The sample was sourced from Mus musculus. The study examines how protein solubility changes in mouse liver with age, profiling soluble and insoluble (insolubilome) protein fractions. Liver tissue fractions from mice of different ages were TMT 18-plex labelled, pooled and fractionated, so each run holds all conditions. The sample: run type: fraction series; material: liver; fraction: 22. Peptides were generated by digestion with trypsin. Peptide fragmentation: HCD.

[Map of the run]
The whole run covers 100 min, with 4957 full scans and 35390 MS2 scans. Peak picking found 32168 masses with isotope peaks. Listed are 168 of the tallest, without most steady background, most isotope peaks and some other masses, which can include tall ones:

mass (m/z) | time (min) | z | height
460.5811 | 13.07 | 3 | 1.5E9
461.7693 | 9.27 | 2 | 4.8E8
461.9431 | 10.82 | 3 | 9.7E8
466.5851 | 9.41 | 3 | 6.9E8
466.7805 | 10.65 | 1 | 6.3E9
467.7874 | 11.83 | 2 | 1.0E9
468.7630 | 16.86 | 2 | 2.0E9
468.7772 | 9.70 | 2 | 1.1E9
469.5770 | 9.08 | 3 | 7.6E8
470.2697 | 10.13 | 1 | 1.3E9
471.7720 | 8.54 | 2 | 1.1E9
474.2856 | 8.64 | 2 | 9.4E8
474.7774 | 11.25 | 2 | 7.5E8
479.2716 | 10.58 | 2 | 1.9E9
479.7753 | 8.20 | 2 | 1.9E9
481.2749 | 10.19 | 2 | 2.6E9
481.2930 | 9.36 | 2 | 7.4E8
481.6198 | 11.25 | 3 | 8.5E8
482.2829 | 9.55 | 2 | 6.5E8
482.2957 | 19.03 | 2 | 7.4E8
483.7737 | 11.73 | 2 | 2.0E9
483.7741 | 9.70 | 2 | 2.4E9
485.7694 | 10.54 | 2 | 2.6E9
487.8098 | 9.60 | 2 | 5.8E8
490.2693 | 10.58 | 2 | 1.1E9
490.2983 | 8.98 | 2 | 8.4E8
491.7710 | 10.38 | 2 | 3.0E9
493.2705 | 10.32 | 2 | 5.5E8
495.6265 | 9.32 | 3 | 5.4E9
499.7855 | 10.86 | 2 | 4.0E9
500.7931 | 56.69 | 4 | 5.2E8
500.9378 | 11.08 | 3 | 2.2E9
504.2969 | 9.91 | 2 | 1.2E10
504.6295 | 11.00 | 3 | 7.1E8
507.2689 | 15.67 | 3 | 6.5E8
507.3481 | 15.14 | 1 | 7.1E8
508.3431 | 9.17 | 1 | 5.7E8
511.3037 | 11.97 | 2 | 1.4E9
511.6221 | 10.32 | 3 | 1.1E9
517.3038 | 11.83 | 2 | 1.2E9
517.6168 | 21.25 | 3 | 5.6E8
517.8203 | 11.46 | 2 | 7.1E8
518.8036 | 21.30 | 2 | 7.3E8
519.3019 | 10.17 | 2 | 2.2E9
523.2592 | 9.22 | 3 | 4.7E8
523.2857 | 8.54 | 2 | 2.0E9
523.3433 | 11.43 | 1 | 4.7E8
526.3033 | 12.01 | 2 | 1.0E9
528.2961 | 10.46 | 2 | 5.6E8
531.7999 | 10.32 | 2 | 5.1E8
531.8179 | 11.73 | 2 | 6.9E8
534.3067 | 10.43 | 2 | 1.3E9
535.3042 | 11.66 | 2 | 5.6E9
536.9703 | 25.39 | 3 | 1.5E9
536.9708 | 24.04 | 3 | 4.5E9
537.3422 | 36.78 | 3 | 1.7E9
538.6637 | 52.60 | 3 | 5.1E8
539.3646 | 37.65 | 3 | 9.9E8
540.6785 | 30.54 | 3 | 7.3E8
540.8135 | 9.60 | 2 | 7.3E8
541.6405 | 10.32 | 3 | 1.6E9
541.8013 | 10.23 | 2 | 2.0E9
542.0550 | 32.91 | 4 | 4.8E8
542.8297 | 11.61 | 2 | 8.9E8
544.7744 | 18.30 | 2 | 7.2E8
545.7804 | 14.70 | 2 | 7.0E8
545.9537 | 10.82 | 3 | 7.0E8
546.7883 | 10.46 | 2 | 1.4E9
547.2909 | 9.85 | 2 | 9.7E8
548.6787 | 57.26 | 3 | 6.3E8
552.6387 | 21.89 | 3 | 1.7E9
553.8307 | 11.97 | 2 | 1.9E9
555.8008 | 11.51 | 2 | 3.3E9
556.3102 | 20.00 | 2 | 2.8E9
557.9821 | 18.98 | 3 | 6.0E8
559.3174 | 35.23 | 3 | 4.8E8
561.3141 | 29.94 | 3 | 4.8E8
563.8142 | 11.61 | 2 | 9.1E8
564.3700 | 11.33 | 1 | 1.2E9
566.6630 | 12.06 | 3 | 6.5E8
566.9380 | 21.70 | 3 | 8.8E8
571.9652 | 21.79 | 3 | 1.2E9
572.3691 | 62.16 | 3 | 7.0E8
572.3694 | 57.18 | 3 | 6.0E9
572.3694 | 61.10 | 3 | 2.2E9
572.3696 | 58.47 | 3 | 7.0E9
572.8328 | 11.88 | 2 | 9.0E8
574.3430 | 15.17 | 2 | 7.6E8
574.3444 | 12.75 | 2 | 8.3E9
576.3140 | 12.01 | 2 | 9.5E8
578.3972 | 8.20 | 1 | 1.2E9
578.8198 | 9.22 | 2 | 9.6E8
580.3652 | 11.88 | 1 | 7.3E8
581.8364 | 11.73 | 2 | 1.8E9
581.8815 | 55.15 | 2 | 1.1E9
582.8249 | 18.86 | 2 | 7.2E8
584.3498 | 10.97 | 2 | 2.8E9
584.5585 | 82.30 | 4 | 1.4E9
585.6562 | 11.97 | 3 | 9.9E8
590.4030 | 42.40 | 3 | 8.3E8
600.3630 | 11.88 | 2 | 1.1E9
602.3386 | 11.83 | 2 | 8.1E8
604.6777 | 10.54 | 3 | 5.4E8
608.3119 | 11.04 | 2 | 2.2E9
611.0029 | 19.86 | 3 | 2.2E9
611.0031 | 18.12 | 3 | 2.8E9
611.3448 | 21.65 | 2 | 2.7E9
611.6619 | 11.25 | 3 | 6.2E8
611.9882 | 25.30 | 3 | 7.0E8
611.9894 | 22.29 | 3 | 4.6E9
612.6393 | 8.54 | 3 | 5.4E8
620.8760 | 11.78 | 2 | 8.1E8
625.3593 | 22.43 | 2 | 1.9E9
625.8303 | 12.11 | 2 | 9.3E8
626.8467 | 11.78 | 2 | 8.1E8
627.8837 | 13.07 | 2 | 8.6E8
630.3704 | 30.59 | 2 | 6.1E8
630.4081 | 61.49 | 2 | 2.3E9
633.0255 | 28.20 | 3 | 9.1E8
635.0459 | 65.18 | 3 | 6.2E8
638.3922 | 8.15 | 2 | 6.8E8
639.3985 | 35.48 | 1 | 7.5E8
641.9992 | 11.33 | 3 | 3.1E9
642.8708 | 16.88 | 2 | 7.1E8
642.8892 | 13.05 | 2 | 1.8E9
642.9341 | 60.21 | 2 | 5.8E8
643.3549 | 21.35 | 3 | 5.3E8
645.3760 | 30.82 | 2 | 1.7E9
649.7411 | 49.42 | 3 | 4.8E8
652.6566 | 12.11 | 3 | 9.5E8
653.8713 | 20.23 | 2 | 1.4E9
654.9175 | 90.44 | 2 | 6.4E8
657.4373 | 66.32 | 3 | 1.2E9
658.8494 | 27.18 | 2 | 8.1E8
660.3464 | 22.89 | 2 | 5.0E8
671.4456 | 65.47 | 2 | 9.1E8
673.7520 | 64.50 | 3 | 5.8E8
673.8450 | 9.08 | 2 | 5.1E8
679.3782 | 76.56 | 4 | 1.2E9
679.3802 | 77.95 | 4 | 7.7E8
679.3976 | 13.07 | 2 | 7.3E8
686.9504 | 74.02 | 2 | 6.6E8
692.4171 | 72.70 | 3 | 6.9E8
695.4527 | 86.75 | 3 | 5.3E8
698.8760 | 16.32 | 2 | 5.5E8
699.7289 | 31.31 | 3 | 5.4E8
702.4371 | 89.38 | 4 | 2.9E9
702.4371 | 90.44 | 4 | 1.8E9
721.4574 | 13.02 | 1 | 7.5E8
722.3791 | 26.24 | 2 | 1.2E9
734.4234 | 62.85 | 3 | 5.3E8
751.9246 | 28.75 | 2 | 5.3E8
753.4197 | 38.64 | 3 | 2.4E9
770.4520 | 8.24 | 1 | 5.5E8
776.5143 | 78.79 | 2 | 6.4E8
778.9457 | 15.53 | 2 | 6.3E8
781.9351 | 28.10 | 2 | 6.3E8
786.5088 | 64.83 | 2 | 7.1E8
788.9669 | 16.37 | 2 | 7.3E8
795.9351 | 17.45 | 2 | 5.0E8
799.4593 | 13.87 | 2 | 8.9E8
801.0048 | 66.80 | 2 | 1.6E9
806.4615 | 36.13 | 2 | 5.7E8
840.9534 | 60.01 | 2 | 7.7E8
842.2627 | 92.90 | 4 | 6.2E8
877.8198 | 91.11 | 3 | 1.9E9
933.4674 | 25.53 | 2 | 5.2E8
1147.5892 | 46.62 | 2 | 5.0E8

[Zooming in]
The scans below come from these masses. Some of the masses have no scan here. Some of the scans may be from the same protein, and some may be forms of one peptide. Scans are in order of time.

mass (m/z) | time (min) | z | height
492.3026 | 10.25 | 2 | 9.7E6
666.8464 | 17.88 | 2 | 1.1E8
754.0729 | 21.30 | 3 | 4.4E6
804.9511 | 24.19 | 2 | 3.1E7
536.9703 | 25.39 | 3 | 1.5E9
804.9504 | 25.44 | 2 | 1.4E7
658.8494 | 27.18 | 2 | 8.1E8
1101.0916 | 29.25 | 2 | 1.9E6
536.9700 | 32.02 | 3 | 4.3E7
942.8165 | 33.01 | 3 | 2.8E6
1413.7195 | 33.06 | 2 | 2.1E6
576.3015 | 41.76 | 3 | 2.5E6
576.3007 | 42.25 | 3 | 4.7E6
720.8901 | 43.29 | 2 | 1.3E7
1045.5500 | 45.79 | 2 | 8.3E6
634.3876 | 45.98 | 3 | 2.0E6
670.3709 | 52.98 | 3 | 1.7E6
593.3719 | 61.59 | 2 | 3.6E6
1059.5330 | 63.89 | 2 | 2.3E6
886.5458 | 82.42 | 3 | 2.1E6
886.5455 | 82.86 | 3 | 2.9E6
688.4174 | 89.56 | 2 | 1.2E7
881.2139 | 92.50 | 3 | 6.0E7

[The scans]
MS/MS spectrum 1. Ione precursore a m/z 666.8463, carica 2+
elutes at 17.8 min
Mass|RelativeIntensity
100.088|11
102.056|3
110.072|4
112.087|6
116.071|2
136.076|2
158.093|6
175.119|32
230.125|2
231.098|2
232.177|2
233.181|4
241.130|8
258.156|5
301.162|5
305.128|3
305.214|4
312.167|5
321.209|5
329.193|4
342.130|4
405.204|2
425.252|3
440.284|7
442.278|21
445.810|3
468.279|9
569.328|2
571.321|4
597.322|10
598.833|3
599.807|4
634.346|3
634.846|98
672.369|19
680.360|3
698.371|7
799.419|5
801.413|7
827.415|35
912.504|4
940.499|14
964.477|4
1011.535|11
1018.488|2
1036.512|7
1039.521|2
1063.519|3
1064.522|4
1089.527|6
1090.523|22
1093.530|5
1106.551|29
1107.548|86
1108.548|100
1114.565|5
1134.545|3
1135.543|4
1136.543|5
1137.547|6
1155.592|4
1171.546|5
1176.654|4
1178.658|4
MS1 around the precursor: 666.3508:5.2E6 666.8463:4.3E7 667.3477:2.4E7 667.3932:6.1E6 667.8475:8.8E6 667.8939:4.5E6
Sequence: [TMTpro]-YETELAM[Oxidation]R - 99%
Identified fragments: 102.056 (imm. E) | 112.087 (imm. R-NH3) | 136.076 (imm. Y) | 158.093 (y(1)-NH3) | 175.119 (y(1)) | 258.156 (y(2)-CH4SO) | 305.128 (y(2)-NH3) | 305.214 (tag ion) | 329.193 (y(3)-CH4SO) | 440.284 (a(1)) | 442.278 (y(4)-CH4SO) | 468.279 (b(1)) | 569.328 (a(2)) | 571.321 (y(5)-CH4SO) | 597.322 (b(2)) | 634.846 (precursor-CH4SO++) | 672.369 (y(6)-CH4SO) | 680.360 (b(3)-H2O) | 698.371 (b(3)) | 799.419 (a(4)) | 801.413 (y(7)-CH4SO) | 827.415 (b(4)) | 912.504 (a(5)) | 940.499 (b(5)) | 1011.535 (b(6))

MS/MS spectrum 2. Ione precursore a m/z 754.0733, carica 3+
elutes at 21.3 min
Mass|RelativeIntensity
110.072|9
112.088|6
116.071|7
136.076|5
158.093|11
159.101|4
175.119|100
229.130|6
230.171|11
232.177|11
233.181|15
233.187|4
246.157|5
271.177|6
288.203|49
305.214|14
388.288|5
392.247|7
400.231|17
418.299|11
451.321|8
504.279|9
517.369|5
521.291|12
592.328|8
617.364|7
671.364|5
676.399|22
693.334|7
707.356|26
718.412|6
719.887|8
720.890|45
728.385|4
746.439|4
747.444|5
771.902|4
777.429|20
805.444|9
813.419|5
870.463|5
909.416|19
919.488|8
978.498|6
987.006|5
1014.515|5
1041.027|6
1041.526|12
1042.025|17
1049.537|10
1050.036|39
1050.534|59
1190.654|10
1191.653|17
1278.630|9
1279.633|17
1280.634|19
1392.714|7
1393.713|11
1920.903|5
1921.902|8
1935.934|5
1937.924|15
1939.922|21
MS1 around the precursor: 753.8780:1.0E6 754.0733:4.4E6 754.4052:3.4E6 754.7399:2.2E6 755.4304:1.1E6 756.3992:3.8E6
Sequence: [TMTpro]-SEADSDK[TMTpro]NSTISELR - 99%
Identified fragments: 112.088 (imm. R-NH3) | 158.093 (y(1)-NH3) | 175.119 (y(1)) | 271.177 (y(2)-NH3) | 288.203 (y(2)) | 305.214 (tag ion) | 392.247 (b(1)) | 504.279 (y(4)) | 521.291 (b(2)) | 592.328 (b(3)) | 617.364 (y(5)) | 671.364 (b(7)++) | 676.399 (y(9)++) | 707.356 (b(4)) | 718.412 (y(6)) | 728.385 (b(8)++) | 771.902 (b(9)++) | 777.429 (y(11)++) | 805.444 (y(7)) | 813.419 (b(10)-H2O++) | 870.463 (y(13)++) | 909.416 (b(6)) | 919.488 (y(8)) | 978.498 (b(13)-NH3++) | 987.006 (b(13)++)

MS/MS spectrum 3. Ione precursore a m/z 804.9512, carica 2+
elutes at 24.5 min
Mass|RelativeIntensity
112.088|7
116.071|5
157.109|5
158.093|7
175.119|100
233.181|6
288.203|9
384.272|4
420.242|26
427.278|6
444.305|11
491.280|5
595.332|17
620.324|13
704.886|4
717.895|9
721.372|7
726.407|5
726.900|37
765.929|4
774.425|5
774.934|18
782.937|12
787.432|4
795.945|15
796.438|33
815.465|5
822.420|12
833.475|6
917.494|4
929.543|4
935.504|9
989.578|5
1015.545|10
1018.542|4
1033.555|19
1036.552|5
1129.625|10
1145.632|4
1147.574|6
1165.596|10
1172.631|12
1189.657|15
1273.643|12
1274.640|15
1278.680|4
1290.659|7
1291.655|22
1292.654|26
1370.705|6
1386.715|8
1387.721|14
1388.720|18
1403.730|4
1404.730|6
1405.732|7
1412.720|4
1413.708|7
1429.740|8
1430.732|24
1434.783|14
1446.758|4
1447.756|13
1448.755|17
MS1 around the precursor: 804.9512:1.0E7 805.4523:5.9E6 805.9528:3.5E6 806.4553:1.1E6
Sequence: [TMTpro]-DAETTLTELRR - 99%
Identified fragments: 112.088 (imm. R-NH3) | 157.109 (y(1)-H2O) | 158.093 (y(1)-NH3) | 175.119 (y(1)) | 420.242 (b(1)) | 427.278 (y(3)-NH3) | 444.305 (y(3)) | 491.280 (b(2)) | 595.332 (y(10)++) | 620.324 (b(3)) | 717.895 (b(10)++) | 721.372 (b(4)) | 795.945 (precursor-H2O++) | 796.438 (precursor-NH3++) | 822.420 (b(5)) | 917.494 (b(6)-H2O) | 935.504 (b(6)) | 989.578 (y(8)) | 1018.542 (b(7)-H2O) | 1036.552 (b(7)) | 1165.596 (b(8)) | 1172.631 (y(10)-NH3) | 1189.657 (y(10)) | 1278.680 (b(9)) | 1434.783 (b(10))

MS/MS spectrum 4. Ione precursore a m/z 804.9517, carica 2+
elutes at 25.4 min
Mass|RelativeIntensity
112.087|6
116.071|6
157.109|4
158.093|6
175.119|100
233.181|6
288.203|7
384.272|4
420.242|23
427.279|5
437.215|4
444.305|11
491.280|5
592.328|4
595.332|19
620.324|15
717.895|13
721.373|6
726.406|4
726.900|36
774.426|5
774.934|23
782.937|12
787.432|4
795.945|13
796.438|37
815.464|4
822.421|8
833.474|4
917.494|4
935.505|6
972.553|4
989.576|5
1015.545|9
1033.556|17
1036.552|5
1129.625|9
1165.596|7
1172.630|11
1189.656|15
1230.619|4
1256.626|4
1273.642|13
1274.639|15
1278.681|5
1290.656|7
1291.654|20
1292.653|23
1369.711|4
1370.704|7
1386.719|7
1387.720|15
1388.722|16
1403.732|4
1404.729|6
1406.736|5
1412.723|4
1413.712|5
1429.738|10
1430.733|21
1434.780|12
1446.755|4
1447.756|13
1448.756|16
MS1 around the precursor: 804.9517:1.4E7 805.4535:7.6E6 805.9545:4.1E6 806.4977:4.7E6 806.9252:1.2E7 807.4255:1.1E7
Same precursor as scan 3. Recurring here: that scan's b(9), b(10), b(10)++, y(1), y(3), y(8), y(10) and y(10)++.
Sequence: [TMTpro]-DAETTLTELRR - 99%
Identified fragments: 112.087 (imm. R-NH3) | 157.109 (y(1)-H2O) | 158.093 (y(1)-NH3) | 175.119 (y(1)) | 420.242 (b(1)) | 427.279 (y(3)-NH3) | 444.305 (y(3)) | 491.280 (b(2)) | 592.328 (a(3)) | 595.332 (y(10)++) | 620.324 (b(3)) | 717.895 (b(10)++) | 721.373 (b(4)) | 795.945 (precursor-H2O++) | 796.438 (precursor-NH3++) | 822.421 (b(5)) | 917.494 (b(6)-H2O) | 935.505 (b(6)) | 972.553 (y(8)-NH3) | 989.576 (y(8)) | 1036.552 (b(7)) | 1165.596 (b(8)) | 1172.630 (y(10)-NH3) | 1189.656 (y(10)) | 1278.681 (b(9)) | 1434.780 (b(10))

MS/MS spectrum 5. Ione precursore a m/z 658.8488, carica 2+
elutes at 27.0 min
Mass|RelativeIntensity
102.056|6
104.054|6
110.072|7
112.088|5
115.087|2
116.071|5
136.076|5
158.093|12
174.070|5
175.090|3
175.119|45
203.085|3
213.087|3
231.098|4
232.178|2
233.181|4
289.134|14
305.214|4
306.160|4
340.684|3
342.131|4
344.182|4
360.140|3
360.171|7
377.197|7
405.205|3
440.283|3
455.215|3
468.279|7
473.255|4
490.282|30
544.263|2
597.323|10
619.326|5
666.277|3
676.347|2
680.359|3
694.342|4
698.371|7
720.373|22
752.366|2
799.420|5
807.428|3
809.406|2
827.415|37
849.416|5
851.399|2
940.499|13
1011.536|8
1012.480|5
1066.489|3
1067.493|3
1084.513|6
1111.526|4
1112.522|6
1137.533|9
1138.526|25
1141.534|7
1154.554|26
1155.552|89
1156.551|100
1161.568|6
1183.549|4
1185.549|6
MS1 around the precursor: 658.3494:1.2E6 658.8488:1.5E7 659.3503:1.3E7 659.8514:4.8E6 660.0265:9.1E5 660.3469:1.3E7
Against scan 1, this peptide measures about 16.00 Da lighter. The peaks in common include that scan's b(1), b(2), b(3), b(4), b(5), b(6) and y(1).
Sequence: [TMTpro]-YETELAMR - 99%
Identified fragments: 102.056 (imm. E) | 104.054 (imm. M) | 112.088 (imm. R-NH3) | 136.076 (imm. Y) | 158.093 (y(1)-NH3) | 175.119 (y(1)) | 289.134 (y(2)-NH3) | 305.214 (tag ion) | 306.160 (y(2)) | 342.131 (int ETE-H2O) | 344.182 (int TEL) | 360.140 (int ETE) | 360.171 (y(3)-NH3) | 377.197 (y(3)) | 440.283 (a(1)) | 468.279 (b(1)) | 473.255 (y(4)-NH3) | 490.282 (y(4)) | 597.323 (b(2)) | 619.326 (y(5)) | 680.359 (b(3)-H2O) | 698.371 (b(3)) | 720.373 (y(6)) | 799.420 (a(4)) | 809.406 (b(4)-H2O) | 827.415 (b(4)) | 849.416 (y(7)) | 940.499 (b(5)) | 1011.536 (b(6))

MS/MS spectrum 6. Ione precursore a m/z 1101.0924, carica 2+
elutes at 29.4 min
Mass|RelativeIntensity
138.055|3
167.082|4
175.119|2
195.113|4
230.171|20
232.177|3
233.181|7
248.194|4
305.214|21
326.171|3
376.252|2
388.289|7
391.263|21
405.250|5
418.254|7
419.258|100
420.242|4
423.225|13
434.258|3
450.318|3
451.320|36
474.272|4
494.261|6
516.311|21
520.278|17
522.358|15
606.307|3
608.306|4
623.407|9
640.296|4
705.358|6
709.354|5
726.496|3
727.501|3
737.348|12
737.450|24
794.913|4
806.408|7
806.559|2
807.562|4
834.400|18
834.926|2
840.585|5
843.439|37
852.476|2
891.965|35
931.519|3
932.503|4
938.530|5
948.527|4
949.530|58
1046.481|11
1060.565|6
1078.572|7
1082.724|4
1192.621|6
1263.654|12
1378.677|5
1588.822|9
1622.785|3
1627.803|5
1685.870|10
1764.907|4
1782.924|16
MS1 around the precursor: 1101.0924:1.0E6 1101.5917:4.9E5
Sequence: [TMTpro]-NPPPLDANEPDNTAK[TMTpro] - 99%
Identified fragments: 195.113 (int PP) | 305.214 (tag ion) | 326.171 (int PLD) | 391.263 (a(1)) | 405.250 (int PPPL) | 419.258 (b(1)) | 423.225 (int PPLD) | 451.320 (y(1)) | 494.261 (int PPLDA) | 516.311 (b(2)) | 520.278 (int PPPLD) | 522.358 (y(2)) | 608.306 (int PPLDAN) | 623.407 (y(3)) | 640.296 (int PLDANE) | 737.450 (y(4)) | 794.913 (y(12)++) | 834.926 (y(13)-NH3++) | 843.439 (y(13)++) | 852.476 (y(5)) | 891.965 (y(14)++) | 931.519 (y(6)-H2O) | 932.503 (y(6)-NH3) | 938.530 (b(6)) | 949.530 (y(6)) | 1060.565 (y(7)-H2O) | 1078.572 (y(7)) | 1192.621 (y(8)) | 1263.654 (y(9)) | 1378.677 (y(10)) | 1588.822 (y(12)) | 1685.870 (y(13)) | 1764.907 (y(14)-H2O) | 1782.924 (y(14))

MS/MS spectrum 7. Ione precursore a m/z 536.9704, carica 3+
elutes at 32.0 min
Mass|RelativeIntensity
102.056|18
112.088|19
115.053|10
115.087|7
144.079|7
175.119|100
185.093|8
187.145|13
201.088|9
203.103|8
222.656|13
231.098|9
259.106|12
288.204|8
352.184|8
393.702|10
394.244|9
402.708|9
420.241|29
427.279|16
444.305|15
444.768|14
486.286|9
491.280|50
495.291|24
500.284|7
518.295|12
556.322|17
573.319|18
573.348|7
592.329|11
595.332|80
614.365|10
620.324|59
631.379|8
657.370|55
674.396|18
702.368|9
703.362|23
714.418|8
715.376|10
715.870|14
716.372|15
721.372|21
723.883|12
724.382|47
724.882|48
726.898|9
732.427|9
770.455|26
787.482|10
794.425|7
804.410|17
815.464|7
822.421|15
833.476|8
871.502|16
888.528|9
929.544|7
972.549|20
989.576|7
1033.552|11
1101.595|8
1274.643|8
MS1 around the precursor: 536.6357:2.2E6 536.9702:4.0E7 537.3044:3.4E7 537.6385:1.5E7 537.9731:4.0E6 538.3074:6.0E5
Same neutral mass as scan 4, in a different charge state, but 7 min later. Recurring here: scan 4's b(2), b(3), b(4), b(5), y(1), y(3), y(8) and y(10)++.
Sequence: [TMTpro]-DAETTLTELRR - 99%
Identified fragments: 102.056 (imm. E) | 112.088 (imm. R-NH3) | 175.119 (y(1)) | 185.093 (int TT-H2O) | 201.088 (int AE) | 203.103 (int TT) | 222.656 (y(3)++) | 231.098 (int ET) | 394.244 (y(6)++) | 420.241 (b(1)) | 427.279 (y(3)-NH3) | 444.305 (y(3)) | 444.768 (y(7)++) | 486.286 (y(8)-H2O++) | 491.280 (b(2)) | 495.291 (y(8)++) | 500.284 (int TELR) | 556.322 (y(4)-NH3) | 573.348 (y(4)) | 592.329 (a(3)) | 595.332 (y(10)++) | 620.324 (b(3)) | 657.370 (y(5)-NH3) | 674.396 (y(5)) | 703.362 (b(4)-H2O) | 721.372 (b(4)) | 770.455 (y(6)-NH3) | 787.482 (y(6)) | 794.425 (a(5)) | 804.410 (b(5)-H2O) | 822.421 (b(5)) | 871.502 (y(7)-NH3) | 888.528 (y(7)) | 972.549 (y(8)-NH3) | 989.576 (y(8)) | 1101.595 (y(9)-NH3)

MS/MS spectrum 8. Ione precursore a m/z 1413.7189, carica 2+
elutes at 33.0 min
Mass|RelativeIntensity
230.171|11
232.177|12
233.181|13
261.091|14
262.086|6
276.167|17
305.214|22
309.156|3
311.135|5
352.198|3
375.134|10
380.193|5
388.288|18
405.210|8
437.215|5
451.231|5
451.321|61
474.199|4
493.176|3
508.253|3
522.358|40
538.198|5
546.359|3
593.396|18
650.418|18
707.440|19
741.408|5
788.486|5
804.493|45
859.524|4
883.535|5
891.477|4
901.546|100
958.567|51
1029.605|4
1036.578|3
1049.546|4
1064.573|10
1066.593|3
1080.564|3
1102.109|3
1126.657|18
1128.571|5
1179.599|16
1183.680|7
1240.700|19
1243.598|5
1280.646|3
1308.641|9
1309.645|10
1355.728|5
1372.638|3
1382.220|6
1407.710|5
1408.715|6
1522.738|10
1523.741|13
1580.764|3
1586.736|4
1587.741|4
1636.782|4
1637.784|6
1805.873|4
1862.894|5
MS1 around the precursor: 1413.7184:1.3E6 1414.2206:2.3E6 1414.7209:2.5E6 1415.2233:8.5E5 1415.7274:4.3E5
Sequence: [Acetyl]-AM[Oxidation]NYSAK[TMTpro]DEVDGGPAGPPGGAAK[TMTpro] - 99%
Identified fragments: 261.091 (b(2)) | 262.086 (int M[Oxidation]N) | 305.214 (tag ion) | 309.156 (int GPPG) | 311.135 (b(3)-CH4SO) | 375.134 (b(3)) | 380.193 (int PPGGA) | 451.231 (int PPGGAA) | 451.321 (y(1)) | 474.199 (b(4)-CH4SO) | 522.358 (y(2)) | 538.198 (b(4)) | 593.396 (y(3)) | 650.418 (y(4)) | 707.440 (y(5)) | 804.493 (y(6)) | 901.546 (y(7)) | 958.567 (y(8)) | 1029.605 (y(9)) | 1064.573 (b(7)-CH4SO) | 1126.657 (y(10)) | 1128.571 (b(7)) | 1179.599 (b(8)-CH4SO) | 1183.680 (y(11)) | 1240.700 (y(12)) | 1243.598 (b(8)) | 1308.641 (b(9)-CH4SO) | 1309.645 (b(9)-CH4SO isotope) | 1355.728 (y(13)) | 1372.638 (b(9)) | 1407.710 (b(10)-CH4SO) | 1408.715 (b(10)-CH4SO isotope) | 1522.738 (b(11)-CH4SO) | 1523.741 (b(11)-CH4SO isotope) | 1586.736 (b(11)) | 1587.741 (b(11) isotope) | 1636.782 (b(13)-CH4SO) | 1637.784 (b(13)-CH4SO isotope)

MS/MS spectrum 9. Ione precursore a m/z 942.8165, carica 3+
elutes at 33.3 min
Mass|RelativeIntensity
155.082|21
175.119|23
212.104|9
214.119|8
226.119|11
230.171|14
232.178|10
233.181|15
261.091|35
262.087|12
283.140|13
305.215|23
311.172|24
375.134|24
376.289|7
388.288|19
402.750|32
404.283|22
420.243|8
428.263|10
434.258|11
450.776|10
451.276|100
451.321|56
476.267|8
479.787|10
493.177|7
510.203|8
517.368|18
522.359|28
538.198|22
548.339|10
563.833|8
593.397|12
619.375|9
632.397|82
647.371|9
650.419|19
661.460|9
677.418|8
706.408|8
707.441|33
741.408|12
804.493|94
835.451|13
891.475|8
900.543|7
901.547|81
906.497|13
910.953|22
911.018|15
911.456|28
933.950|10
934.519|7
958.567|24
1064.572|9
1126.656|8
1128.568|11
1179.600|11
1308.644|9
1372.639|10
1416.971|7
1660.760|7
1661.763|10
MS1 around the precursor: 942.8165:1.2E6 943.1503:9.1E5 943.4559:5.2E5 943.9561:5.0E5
Same neutral mass as scan 8, at another charge and at about the same time. Recurring here: that scan's y(2), y(3), y(4), y(5), y(6), y(7), y(8) and y(10).
Sequence: [Acetyl]-AM[Oxidation]NYSAK[TMTpro]DEVDGGPAGPPGGAAK[TMTpro] - 99%
Identified fragments: 155.082 (int GP) | 212.104 (int GGP) | 226.119 (int GPA) | 261.091 (b(2)) | 262.087 (int M[Oxidation]N) | 283.140 (int GGPA) | 305.215 (tag ion) | 375.134 (b(3)) | 402.750 (y(6)++) | 451.276 (y(7)++) | 451.321 (y(1)) | 479.787 (y(8)++) | 510.203 (a(4)) | 522.359 (y(2)) | 538.198 (b(4)) | 548.339 (int K[TMTpro]D) | 563.833 (y(10)++) | 593.397 (y(3)) | 619.375 (int AK[TMTpro]D) | 650.419 (y(4)) | 706.408 (int SAK[TMTpro]D) | 707.441 (y(5)) | 804.493 (y(6)) | 901.547 (y(7)) | 958.567 (y(8)) | 1064.572 (b(7)-CH4SO) | 1126.656 (y(10)) | 1128.568 (b(7)) | 1179.600 (b(8)-CH4SO) | 1308.644 (b(9)-CH4SO) | 1372.639 (b(9))

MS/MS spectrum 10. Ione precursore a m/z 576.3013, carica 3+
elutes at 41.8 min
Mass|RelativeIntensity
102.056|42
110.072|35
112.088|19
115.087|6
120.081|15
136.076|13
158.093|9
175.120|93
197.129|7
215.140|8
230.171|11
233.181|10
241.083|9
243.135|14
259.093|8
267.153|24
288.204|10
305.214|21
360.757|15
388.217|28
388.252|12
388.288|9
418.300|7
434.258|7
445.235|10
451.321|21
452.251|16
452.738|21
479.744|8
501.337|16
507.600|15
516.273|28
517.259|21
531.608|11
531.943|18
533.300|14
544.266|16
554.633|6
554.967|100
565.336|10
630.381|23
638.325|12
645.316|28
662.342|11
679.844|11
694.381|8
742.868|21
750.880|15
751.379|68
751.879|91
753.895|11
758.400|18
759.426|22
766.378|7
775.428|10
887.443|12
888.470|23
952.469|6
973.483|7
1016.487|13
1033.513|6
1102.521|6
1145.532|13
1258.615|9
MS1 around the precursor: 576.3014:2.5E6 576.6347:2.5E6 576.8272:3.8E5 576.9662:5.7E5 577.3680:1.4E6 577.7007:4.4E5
Sequence: [TMTpro]-M[Oxidation]LEEELEAMRR - 99%
Identified fragments: 102.056 (imm. E) | 112.088 (imm. R-NH3) | 158.093 (y(1)-NH3) | 175.120 (y(1)) | 267.153 (y(4)++) | 305.214 (tag ion) | 388.217 (y(6)++) | 445.235 (y(3)-NH3) | 452.251 (b(1)) | 452.738 (y(7)++) | 501.337 (b(2)-CH4SO) | 516.273 (y(4)-NH3) | 517.259 (y(8)++) | 533.300 (y(4)) | 554.967 (precursor-CH4SO+++) | 565.336 (b(2)) | 630.381 (b(3)-CH4SO) | 638.325 (y(10)++) | 645.316 (y(5)-NH3) | 662.342 (y(5)) | 694.381 (b(3)) | 758.400 (y(6)-NH3) | 759.426 (b(4)-CH4SO) | 775.428 (y(6)) | 887.443 (y(7)-NH3) | 888.470 (b(5)-CH4SO) | 952.469 (b(5)) | 1016.487 (y(8)-NH3) | 1033.513 (y(8)) | 1145.532 (y(9)-NH3) | 1258.615 (y(10)-NH3)

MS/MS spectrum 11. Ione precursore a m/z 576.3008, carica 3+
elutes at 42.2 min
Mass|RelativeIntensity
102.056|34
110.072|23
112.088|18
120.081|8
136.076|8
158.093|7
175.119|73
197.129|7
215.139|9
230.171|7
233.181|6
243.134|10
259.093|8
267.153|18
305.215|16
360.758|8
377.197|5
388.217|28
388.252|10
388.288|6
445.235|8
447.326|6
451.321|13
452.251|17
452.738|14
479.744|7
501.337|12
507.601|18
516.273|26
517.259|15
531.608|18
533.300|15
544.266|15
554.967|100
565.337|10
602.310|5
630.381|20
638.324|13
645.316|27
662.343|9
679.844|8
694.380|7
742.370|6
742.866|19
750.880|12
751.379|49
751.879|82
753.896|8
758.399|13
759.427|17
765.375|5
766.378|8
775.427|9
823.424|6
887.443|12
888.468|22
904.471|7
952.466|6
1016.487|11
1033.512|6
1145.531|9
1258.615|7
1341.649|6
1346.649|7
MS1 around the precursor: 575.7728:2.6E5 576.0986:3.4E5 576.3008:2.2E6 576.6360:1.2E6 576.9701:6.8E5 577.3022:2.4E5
Same precursor as scan 10 and at about the same time. The peaks in common include that scan's y(4)++, y(5), y(6), y(6)++, y(7)++, y(8), y(8)++ and y(10)++.
Sequence: [TMTpro]-M[Oxidation]LEEELEAMRR - 99%
Identified fragments: 102.056 (imm. E) | 112.088 (imm. R-NH3) | 158.093 (y(1)-NH3) | 175.119 (y(1)) | 267.153 (y(4)++) | 305.215 (tag ion) | 388.217 (y(6)++) | 445.235 (y(3)-NH3) | 452.251 (b(1)) | 452.738 (y(7)++) | 501.337 (b(2)-CH4SO) | 516.273 (y(4)-NH3) | 517.259 (y(8)++) | 533.300 (y(4)) | 554.967 (precursor-CH4SO+++) | 565.337 (b(2)) | 630.381 (b(3)-CH4SO) | 638.324 (y(10)++) | 645.316 (y(5)-NH3) | 662.343 (y(5)) | 694.380 (b(3)) | 758.399 (y(6)-NH3) | 759.427 (b(4)-CH4SO) | 775.427 (y(6)) | 823.424 (b(4)) | 887.443 (y(7)-NH3) | 888.468 (b(5)-CH4SO) | 904.471 (y(7)) | 952.466 (b(5)) | 1016.487 (y(8)-NH3) | 1033.512 (y(8)) | 1145.531 (y(9)-NH3) | 1258.615 (y(10)-NH3)

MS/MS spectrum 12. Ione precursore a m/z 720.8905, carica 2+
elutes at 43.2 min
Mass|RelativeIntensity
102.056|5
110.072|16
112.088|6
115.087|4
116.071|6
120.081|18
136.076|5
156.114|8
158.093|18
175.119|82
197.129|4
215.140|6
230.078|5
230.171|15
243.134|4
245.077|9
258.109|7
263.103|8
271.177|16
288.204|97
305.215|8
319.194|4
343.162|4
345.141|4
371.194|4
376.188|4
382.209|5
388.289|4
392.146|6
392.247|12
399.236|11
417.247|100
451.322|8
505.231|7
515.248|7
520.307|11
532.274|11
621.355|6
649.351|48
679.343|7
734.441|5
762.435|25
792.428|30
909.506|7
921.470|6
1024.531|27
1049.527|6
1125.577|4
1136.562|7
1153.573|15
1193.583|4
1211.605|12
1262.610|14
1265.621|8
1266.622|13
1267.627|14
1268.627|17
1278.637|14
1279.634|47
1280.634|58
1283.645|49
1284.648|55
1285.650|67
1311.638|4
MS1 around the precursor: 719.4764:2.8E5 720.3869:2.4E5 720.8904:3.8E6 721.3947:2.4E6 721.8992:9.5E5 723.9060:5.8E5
Sequence: [TMTpro]-SQELFDEIR - 99%
Identified fragments: 102.056 (imm. E) | 112.088 (imm. R-NH3) | 120.081 (imm. F) | 158.093 (y(1)-NH3) | 175.119 (y(1)) | 215.140 (int EL-CO) | 243.134 (int EL) | 245.077 (int DE) | 258.109 (int QE) | 263.103 (int FD) | 271.177 (y(2)-NH3) | 288.204 (y(2)) | 305.215 (tag ion) | 371.194 (int QEL) | 376.188 (int LFD) | 392.146 (int FDE) | 392.247 (b(1)) | 399.236 (y(3)-H2O) | 417.247 (y(3)) | 505.231 (int ELFD) | 515.248 (y(4)-NH3) | 520.307 (b(2)) | 532.274 (y(4)) | 621.355 (a(3)) | 649.351 (b(3)) | 679.343 (y(5)) | 734.441 (a(4)) | 762.435 (b(4)) | 792.428 (y(6)) | 909.506 (b(5)) | 921.470 (y(7)) | 1024.531 (b(6)) | 1049.527 (y(8)) | 1125.577 (a(7)) | 1153.573 (b(7))

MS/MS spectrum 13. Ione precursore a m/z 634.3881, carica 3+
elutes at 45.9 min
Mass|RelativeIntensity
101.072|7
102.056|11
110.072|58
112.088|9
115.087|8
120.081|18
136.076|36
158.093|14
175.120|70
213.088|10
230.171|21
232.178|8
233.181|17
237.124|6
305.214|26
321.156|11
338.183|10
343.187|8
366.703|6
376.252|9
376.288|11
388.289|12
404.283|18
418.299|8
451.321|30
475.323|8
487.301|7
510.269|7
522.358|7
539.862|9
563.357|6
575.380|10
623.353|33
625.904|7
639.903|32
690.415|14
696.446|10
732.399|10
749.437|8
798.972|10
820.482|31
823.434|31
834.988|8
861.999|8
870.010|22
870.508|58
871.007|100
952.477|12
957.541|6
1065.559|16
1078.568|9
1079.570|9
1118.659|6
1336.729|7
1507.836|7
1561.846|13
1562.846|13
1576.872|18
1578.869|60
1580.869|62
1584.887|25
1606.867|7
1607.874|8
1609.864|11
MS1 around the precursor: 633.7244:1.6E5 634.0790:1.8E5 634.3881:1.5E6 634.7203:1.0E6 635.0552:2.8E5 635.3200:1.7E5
Sequence: [TMTpro]-VK[TMTpro]LEAEIATYR - 99%
Identified fragments: 102.056 (imm. E) | 112.088 (imm. R-NH3) | 136.076 (imm. Y) | 158.093 (y(1)-NH3) | 175.120 (y(1)) | 305.214 (tag ion) | 321.156 (y(2)-NH3) | 338.183 (y(2)) | 376.288 (a(1)) | 404.283 (b(1)) | 510.269 (y(4)) | 539.862 (b(4)++) | 575.380 (b(5)++) | 623.353 (y(5)) | 639.903 (b(6)++) | 696.446 (b(7)++) | 749.437 (y(10)++) | 823.434 (y(7)) | 952.477 (y(8)) | 1065.559 (y(9))

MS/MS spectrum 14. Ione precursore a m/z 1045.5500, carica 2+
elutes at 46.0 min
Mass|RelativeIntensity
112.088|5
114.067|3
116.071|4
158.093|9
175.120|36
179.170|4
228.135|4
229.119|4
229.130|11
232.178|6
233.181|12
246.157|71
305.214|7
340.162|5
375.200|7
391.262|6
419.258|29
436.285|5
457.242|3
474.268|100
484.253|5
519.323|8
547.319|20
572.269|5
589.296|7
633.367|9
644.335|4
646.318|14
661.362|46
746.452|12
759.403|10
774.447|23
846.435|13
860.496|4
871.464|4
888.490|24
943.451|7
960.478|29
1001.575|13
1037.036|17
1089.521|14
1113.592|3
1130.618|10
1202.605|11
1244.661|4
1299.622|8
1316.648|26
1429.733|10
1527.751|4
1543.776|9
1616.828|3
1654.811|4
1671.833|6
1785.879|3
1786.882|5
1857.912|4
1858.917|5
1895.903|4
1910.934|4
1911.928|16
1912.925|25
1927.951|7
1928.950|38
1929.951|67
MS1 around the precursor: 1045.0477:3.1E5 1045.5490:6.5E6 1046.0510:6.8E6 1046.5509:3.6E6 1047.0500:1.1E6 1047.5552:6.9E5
Sequence: [TMTpro]-NQNINLENSLGDVEAR - 99%
Identified fragments: 112.088 (imm. R-NH3) | 158.093 (y(1)-NH3) | 175.120 (y(1)) | 228.135 (int NI) | 229.119 (int VE) | 229.130 (y(2)-NH3) | 246.157 (y(2)) | 305.214 (tag ion) | 375.200 (y(3)) | 391.262 (a(1)) | 419.258 (b(1)) | 457.242 (y(4)-NH3) | 474.268 (y(4)) | 519.323 (a(2)) | 547.319 (b(2)) | 572.269 (y(5)-NH3) | 589.296 (y(5)) | 633.367 (a(3)) | 644.335 (b(3)-NH3) | 646.318 (y(6)) | 661.362 (b(3)) | 746.452 (a(4)) | 759.403 (y(7)) | 774.447 (b(4)) | 846.435 (y(8)) | 860.496 (a(5)) | 871.464 (b(5)-NH3) | 888.490 (b(5)) | 943.451 (y(9)-NH3) | 960.478 (y(9)) | 1001.575 (b(6)) | 1037.036 (precursor-NH3++) | 1089.521 (y(10)) | 1113.592 (b(7)-NH3) | 1130.618 (b(7)) | 1202.605 (y(11)) | 1244.661 (b(8)) | 1299.622 (y(12)-NH3) | 1316.648 (y(12)) | 1429.733 (y(13)) | 1543.776 (y(14)) | 1616.828 (b(12)) | 1654.811 (y(15)-NH3) | 1671.833 (y(15))

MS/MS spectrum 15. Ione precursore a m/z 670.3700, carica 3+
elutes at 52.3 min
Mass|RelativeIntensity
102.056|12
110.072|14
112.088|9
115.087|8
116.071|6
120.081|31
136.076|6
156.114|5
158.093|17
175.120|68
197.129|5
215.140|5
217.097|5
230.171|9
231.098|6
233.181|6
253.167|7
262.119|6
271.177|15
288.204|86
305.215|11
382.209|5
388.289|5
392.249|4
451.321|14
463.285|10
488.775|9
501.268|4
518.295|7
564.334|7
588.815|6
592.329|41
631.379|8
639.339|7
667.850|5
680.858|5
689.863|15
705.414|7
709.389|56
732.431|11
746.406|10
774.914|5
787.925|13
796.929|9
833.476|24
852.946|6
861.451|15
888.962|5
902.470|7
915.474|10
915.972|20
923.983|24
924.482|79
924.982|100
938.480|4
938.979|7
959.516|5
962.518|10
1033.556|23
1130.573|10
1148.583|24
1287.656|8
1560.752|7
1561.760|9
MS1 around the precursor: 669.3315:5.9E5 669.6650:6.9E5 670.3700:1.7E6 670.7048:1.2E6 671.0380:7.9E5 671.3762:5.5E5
Sequence: [TMTpro]-SAEIRDAETTLTELR - 99%
Identified fragments: 102.056 (imm. E) | 112.088 (imm. R-NH3) | 158.093 (y(1)-NH3) | 175.120 (y(1)) | 197.129 (int TL-H2O) | 215.140 (int TL) | 231.098 (int ET) | 271.177 (y(2)-NH3) | 288.204 (y(2)) | 305.215 (tag ion) | 392.249 (b(1)) | 463.285 (b(2)) | 488.775 (b(6)++) | 501.268 (y(4)-NH3) | 518.295 (y(4)) | 564.334 (a(3)) | 588.815 (b(8)++) | 592.329 (b(3)) | 631.379 (y(5)) | 639.339 (b(9)++) | 680.858 (b(10)-H2O++) | 689.863 (b(10)++) | 705.414 (b(4)) | 709.389 (y(12)++) | 732.431 (y(6)) | 746.406 (b(11)++) | 787.925 (b(12)-H2O++) | 796.929 (b(12)++) | 833.476 (y(7)) | 861.451 (b(13)++) | 959.516 (b(6)-NH3) | 962.518 (y(8)) | 1033.556 (y(9)) | 1130.573 (y(10)-H2O) | 1148.583 (y(10)) | 1287.656 (y(11)-NH3)

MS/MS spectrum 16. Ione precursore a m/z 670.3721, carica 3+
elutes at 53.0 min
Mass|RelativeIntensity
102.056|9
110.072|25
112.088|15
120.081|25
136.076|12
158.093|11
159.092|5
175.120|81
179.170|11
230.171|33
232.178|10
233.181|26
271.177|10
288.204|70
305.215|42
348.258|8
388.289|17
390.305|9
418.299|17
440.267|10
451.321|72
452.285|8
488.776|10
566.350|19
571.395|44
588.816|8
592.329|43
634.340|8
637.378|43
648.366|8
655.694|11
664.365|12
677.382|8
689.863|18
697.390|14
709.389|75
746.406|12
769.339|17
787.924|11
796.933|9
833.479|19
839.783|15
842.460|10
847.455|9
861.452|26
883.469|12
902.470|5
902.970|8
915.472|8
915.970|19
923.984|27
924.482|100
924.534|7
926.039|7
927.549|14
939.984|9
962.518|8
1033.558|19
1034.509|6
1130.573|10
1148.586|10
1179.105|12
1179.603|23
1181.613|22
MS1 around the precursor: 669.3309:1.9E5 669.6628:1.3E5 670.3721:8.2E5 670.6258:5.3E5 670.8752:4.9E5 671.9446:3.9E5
The same precursor as scan 15. The peaks in common include scan 15's b(13)++, y(1), y(2), y(7), y(8), y(9), y(10) and y(12)++.
Sequence: [TMTpro]-SAEIRDAETTLTELR - 99%
Identified fragments: 102.056 (imm. E) | 112.088 (imm. R-NH3) | 158.093 (y(1)-NH3) | 175.120 (y(1)) | 271.177 (y(2)-NH3) | 288.204 (y(2)) | 305.215 (tag ion) | 488.776 (b(6)++) | 588.816 (b(8)++) | 592.329 (b(3)) | 664.365 (precursor-H2O+++) | 689.863 (b(10)++) | 709.389 (y(12)++) | 746.406 (b(11)++) | 787.924 (b(12)-H2O++) | 796.933 (b(12)++) | 833.479 (y(7)) | 861.452 (b(13)++) | 962.518 (y(8)) | 1033.558 (y(9)) | 1130.573 (y(10)-H2O) | 1148.586 (y(10))

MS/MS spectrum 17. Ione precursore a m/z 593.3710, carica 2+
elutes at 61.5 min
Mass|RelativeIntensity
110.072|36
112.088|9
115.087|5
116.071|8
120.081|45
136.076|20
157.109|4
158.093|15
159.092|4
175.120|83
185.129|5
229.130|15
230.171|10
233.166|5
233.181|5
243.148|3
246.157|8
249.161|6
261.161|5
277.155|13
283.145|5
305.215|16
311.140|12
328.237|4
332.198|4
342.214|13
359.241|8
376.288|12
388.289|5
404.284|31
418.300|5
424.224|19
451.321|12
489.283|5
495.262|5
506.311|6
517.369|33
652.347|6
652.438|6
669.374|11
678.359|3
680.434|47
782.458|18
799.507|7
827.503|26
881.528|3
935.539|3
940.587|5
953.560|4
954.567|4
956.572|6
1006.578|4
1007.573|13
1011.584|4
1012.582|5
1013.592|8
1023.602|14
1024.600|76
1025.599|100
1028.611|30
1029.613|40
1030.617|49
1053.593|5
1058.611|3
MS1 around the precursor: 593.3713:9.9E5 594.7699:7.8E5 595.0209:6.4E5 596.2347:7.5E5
Sequence: [TMTpro]-VIYFLAR - 99%
Identified fragments: 112.088 (imm. R-NH3) | 120.081 (imm. F) | 136.076 (imm. Y) | 157.109 (y(1)-H2O) | 158.093 (y(1)-NH3) | 175.120 (y(1)) | 185.129 (int LA) | 229.130 (y(2)-NH3) | 233.166 (int FL-CO) | 246.157 (y(2)) | 249.161 (int IY-CO) | 261.161 (int FL) | 277.155 (int IY) | 283.145 (int YF-CO) | 305.215 (tag ion) | 311.140 (int YF) | 332.198 (int FLA) | 342.214 (y(3)-NH3) | 359.241 (y(3)) | 376.288 (a(1)) | 404.284 (b(1)) | 424.224 (int IYF) | 489.283 (y(4)-NH3) | 495.262 (int YFLA) | 506.311 (y(4)) | 517.369 (b(2)) | 652.347 (y(5)-NH3) | 652.438 (a(3)) | 669.374 (y(5)) | 680.434 (b(3)) | 782.458 (y(6)) | 799.507 (a(4)) | 827.503 (b(4)) | 940.587 (b(5))

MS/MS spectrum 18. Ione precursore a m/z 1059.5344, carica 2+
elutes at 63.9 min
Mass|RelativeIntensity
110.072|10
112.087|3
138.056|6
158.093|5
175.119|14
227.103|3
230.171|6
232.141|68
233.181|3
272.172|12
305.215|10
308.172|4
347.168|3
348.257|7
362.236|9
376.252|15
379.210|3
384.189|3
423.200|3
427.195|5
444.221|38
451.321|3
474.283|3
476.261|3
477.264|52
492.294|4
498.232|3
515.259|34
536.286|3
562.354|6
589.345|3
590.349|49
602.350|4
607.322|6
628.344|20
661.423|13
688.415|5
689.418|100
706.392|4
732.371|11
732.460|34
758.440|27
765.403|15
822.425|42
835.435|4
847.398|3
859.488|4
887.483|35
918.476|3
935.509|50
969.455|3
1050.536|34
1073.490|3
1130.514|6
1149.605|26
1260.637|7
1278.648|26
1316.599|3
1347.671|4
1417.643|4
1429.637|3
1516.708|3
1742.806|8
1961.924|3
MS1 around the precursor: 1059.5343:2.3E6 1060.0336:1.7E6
Sequence: [TMTpro]-APEVTWGPEDEELWR - 90%
Identified fragments: 112.087 (imm. R-NH3) | 158.093 (y(1)-NH3) | 175.119 (y(1)) | 305.215 (tag ion) | 348.257 (a(1)) | 376.252 (b(1)) | 474.283 (y(3)) | 602.350 (b(3)) | 732.371 (y(5)) | 847.398 (y(6)) | 1073.490 (y(8)) | 1130.514 (y(9)) | 1316.599 (y(10)) | 1417.643 (y(11)) | 1516.708 (y(12)) | 1742.806 (y(14))

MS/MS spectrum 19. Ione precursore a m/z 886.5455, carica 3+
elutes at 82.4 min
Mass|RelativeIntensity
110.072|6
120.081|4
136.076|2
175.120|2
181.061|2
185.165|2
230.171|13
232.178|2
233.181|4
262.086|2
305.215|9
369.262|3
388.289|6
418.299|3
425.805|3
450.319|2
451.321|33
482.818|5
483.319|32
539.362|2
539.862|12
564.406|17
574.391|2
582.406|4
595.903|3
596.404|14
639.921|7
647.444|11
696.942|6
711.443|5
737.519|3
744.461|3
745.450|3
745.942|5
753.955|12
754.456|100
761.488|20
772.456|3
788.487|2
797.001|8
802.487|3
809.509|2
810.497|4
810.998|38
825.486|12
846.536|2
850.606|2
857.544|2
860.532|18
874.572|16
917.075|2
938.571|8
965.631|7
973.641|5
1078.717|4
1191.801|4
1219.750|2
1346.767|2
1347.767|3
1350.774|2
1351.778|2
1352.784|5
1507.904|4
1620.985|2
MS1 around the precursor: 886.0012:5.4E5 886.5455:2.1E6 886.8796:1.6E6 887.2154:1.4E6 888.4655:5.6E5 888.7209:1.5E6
Sequence: [TMTpro]-K[TMTpro]LDILSNDLVINM[Oxidation]LK[TMTpro] - 99%
Identified fragments: 262.086 (int NM[Oxidation]) | 305.215 (tag ion) | 369.262 (b(1)++) | 425.805 (b(2)++) | 451.321 (y(1)) | 483.319 (b(3)++) | 539.862 (b(4)++) | 564.406 (y(2)) | 596.404 (b(5)++) | 639.921 (b(6)++) | 647.444 (y(3)-CH4SO) | 696.942 (b(7)++) | 711.443 (y(3)) | 737.519 (b(1)) | 745.450 (b(8)-H2O++) | 745.942 (b(8)-NH3++) | 754.456 (b(8)++) | 761.488 (y(4)-CH4SO) | 802.487 (b(9)-NH3++) | 810.998 (b(9)++) | 825.486 (y(4)) | 850.606 (b(2)) | 860.532 (b(10)++) | 874.572 (y(5)-CH4SO) | 917.075 (b(11)++) | 938.571 (y(5)) | 965.631 (b(3)) | 973.641 (y(6)-CH4SO) | 1078.717 (b(4)) | 1191.801 (b(5)) | 1507.904 (b(8)) | 1620.985 (b(9))

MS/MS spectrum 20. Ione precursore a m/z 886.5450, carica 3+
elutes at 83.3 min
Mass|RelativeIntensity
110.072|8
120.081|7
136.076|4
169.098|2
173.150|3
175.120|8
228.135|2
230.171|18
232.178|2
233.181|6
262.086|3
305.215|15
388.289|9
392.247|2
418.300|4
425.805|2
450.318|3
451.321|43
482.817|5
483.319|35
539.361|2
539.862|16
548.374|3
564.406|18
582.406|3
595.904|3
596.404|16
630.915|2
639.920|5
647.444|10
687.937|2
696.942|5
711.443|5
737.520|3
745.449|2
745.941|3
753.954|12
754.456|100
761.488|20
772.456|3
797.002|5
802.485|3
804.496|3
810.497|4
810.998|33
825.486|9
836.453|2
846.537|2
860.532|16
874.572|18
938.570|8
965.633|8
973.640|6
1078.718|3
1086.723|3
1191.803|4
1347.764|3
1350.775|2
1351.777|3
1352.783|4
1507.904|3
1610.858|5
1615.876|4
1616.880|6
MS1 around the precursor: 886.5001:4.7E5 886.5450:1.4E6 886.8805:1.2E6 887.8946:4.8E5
The same precursor as scan 19. Recurring here: scan 19's b(8)++, b(9)++, b(10)++, y(1), y(2), y(3), y(4) and y(5).
Sequence: [TMTpro]-K[TMTpro]LDILSNDLVINM[Oxidation]LK[TMTpro] - 99%
Identified fragments: 228.135 (int IN) | 262.086 (int NM[Oxidation]) | 305.215 (tag ion) | 425.805 (b(2)++) | 451.321 (y(1)) | 483.319 (b(3)++) | 539.862 (b(4)++) | 564.406 (y(2)) | 596.404 (b(5)++) | 630.915 (b(6)-H2O++) | 639.920 (b(6)++) | 647.444 (y(3)-CH4SO) | 687.937 (b(7)-H2O++) | 696.942 (b(7)++) | 711.443 (y(3)) | 737.520 (b(1)) | 745.449 (b(8)-H2O++) | 745.941 (b(8)-NH3++) | 754.456 (b(8)++) | 761.488 (y(4)-CH4SO) | 802.485 (b(9)-NH3++) | 810.998 (b(9)++) | 825.486 (y(4)) | 860.532 (b(10)++) | 874.572 (y(5)-CH4SO) | 938.570 (y(5)) | 965.633 (b(3)) | 973.640 (y(6)-CH4SO) | 1078.718 (b(4)) | 1086.723 (y(7)-CH4SO) | 1191.803 (b(5)) | 1507.904 (b(8))

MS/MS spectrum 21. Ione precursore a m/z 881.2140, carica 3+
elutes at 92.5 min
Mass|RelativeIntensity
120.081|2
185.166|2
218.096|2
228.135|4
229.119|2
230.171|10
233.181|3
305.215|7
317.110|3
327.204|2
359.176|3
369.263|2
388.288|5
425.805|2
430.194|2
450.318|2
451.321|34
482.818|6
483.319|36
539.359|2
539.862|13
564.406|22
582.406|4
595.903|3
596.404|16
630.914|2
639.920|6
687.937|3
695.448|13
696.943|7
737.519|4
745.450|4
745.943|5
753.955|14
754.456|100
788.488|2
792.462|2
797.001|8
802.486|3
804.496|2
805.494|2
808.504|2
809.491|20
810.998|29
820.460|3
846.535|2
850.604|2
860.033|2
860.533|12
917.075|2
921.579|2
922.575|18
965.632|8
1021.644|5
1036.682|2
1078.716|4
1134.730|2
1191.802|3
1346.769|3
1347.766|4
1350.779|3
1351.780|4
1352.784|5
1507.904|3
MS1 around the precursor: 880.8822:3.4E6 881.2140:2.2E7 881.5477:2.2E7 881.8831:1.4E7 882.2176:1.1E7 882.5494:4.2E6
Relative to scan 20, this peptide measures about 15.99 Da lighter. Recurring here: scan 20's b(6)++, b(7)++, b(8), b(8)++, b(9)++, b(10)++, y(1) and y(2). Shifted by that mass: that scan's y(3) to 695.448, y(4) to 809.491, y(5) to 922.575.
Sequence: [TMTpro]-K[TMTpro]LDILSNDLVINMLK[TMTpro] - 99%
Identified fragments: 228.135 (int IN) | 229.119 (int LD) | 305.215 (tag ion) | 317.110 (int SND) | 327.204 (int VIN) | 359.176 (int INM) | 369.263 (b(1)++) | 425.805 (b(2)++) | 430.194 (int LSND) | 451.321 (y(1)) | 483.319 (b(3)++) | 539.862 (b(4)++) | 564.406 (y(2)) | 596.404 (b(5)++) | 630.914 (b(6)-H2O++) | 639.920 (b(6)++) | 687.937 (b(7)-H2O++) | 695.448 (y(3)) | 696.943 (b(7)++) | 737.519 (b(1)) | 745.450 (b(8)-H2O++) | 745.943 (b(8)-NH3++) | 754.456 (b(8)++) | 792.462 (y(4)-NH3) | 802.486 (b(9)-NH3++) | 809.491 (y(4)) | 810.998 (b(9)++) | 850.604 (b(2)) | 860.533 (b(10)++) | 917.075 (b(11)++) | 922.575 (y(5)) | 965.632 (b(3)) | 1021.644 (y(6)) | 1078.716 (b(4)) | 1134.730 (y(7)) | 1191.802 (b(5)) | 1346.769 (y(9)-NH3) | 1347.766 (y(9)-NH3 isotope) | 1507.904 (b(8))

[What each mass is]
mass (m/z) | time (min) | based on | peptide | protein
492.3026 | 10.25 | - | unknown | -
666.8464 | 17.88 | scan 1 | [TMTpro]-YETELAM[Oxidation]R | Krt18 (or a close relative)
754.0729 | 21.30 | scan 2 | [TMTpro]-SEADSDK[TMTpro]NSTISELR | Dsp
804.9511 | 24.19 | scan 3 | [TMTpro]-DAETTLTELRR | Krt18 (or a close relative)
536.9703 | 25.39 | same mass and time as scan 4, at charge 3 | [TMTpro]-DAETTLTELRR | Krt18 (or a close relative)
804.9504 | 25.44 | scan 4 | [TMTpro]-DAETTLTELRR | Krt18 (or a close relative)
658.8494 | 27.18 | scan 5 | [TMTpro]-YETELAMR | Krt18 (or a close relative)
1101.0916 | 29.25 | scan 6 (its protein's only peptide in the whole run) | [TMTpro]-NPPPLDANEPDNTAK[TMTpro] | Lias (rests on one peptide)
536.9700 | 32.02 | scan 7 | [TMTpro]-DAETTLTELRR | Krt18 (or a close relative)
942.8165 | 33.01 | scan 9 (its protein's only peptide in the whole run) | [Acetyl]-AM[Oxidation]NYSAK[TMTpro]DEVDGGPAGPPGGAAK[TMTpro] | Tmem30a (rests on one peptide)
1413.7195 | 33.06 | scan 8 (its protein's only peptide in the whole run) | [Acetyl]-AM[Oxidation]NYSAK[TMTpro]DEVDGGPAGPPGGAAK[TMTpro] | Tmem30a (rests on one peptide)
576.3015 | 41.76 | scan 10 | [TMTpro]-M[Oxidation]LEEELEAMRR | Dsp
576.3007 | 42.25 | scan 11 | [TMTpro]-M[Oxidation]LEEELEAMRR | Dsp
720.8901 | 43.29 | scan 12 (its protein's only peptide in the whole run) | [TMTpro]-SQELFDEIR | Nr3c1 (rests on one peptide)
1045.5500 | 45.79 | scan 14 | [TMTpro]-NQNINLENSLGDVEAR | Krt18 (or a close relative)
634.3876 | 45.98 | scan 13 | [TMTpro]-VK[TMTpro]LEAEIATYR | Krt18 (or a close relative)
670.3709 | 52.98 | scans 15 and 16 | [TMTpro]-SAEIRDAETTLTELR | Krt18 (or a close relative)
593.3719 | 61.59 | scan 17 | [TMTpro]-VIYFLAR | Scap
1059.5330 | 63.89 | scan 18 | [TMTpro]-APEVTWGPEDEELWR | Scap
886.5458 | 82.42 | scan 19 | [TMTpro]-K[TMTpro]LDILSNDLVINM[Oxidation]LK[TMTpro] | Fbp1
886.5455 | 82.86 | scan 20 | [TMTpro]-K[TMTpro]LDILSNDLVINM[Oxidation]LK[TMTpro] | Fbp1
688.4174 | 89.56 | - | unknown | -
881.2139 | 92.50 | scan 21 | [TMTpro]-K[TMTpro]LDILSNDLVINMLK[TMTpro] | Fbp1

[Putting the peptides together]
- Scans 1, 3, 4, 5, 7, 13, 14, 15 and 16: 5 peptides of Keratin, type I cytoskeletal 18 (Krt18, P05784). These scans cover residues 161-168, 279-294, 308-323 and 364-374 of its 423 residues.
- Scans 2, 10 and 11: 2 peptides of Desmoplakin (Dsp, E9Q557). These scans cover residues 1605-1615 and 1751-1765 of its 2883 residues.
- Scans 17 and 18: 2 peptides of Sterol regulatory element-binding protein cleavage-activating protein (Scap, Q6GQT6). These scans cover residues 506-512 and 612-626 of its 1276 residues.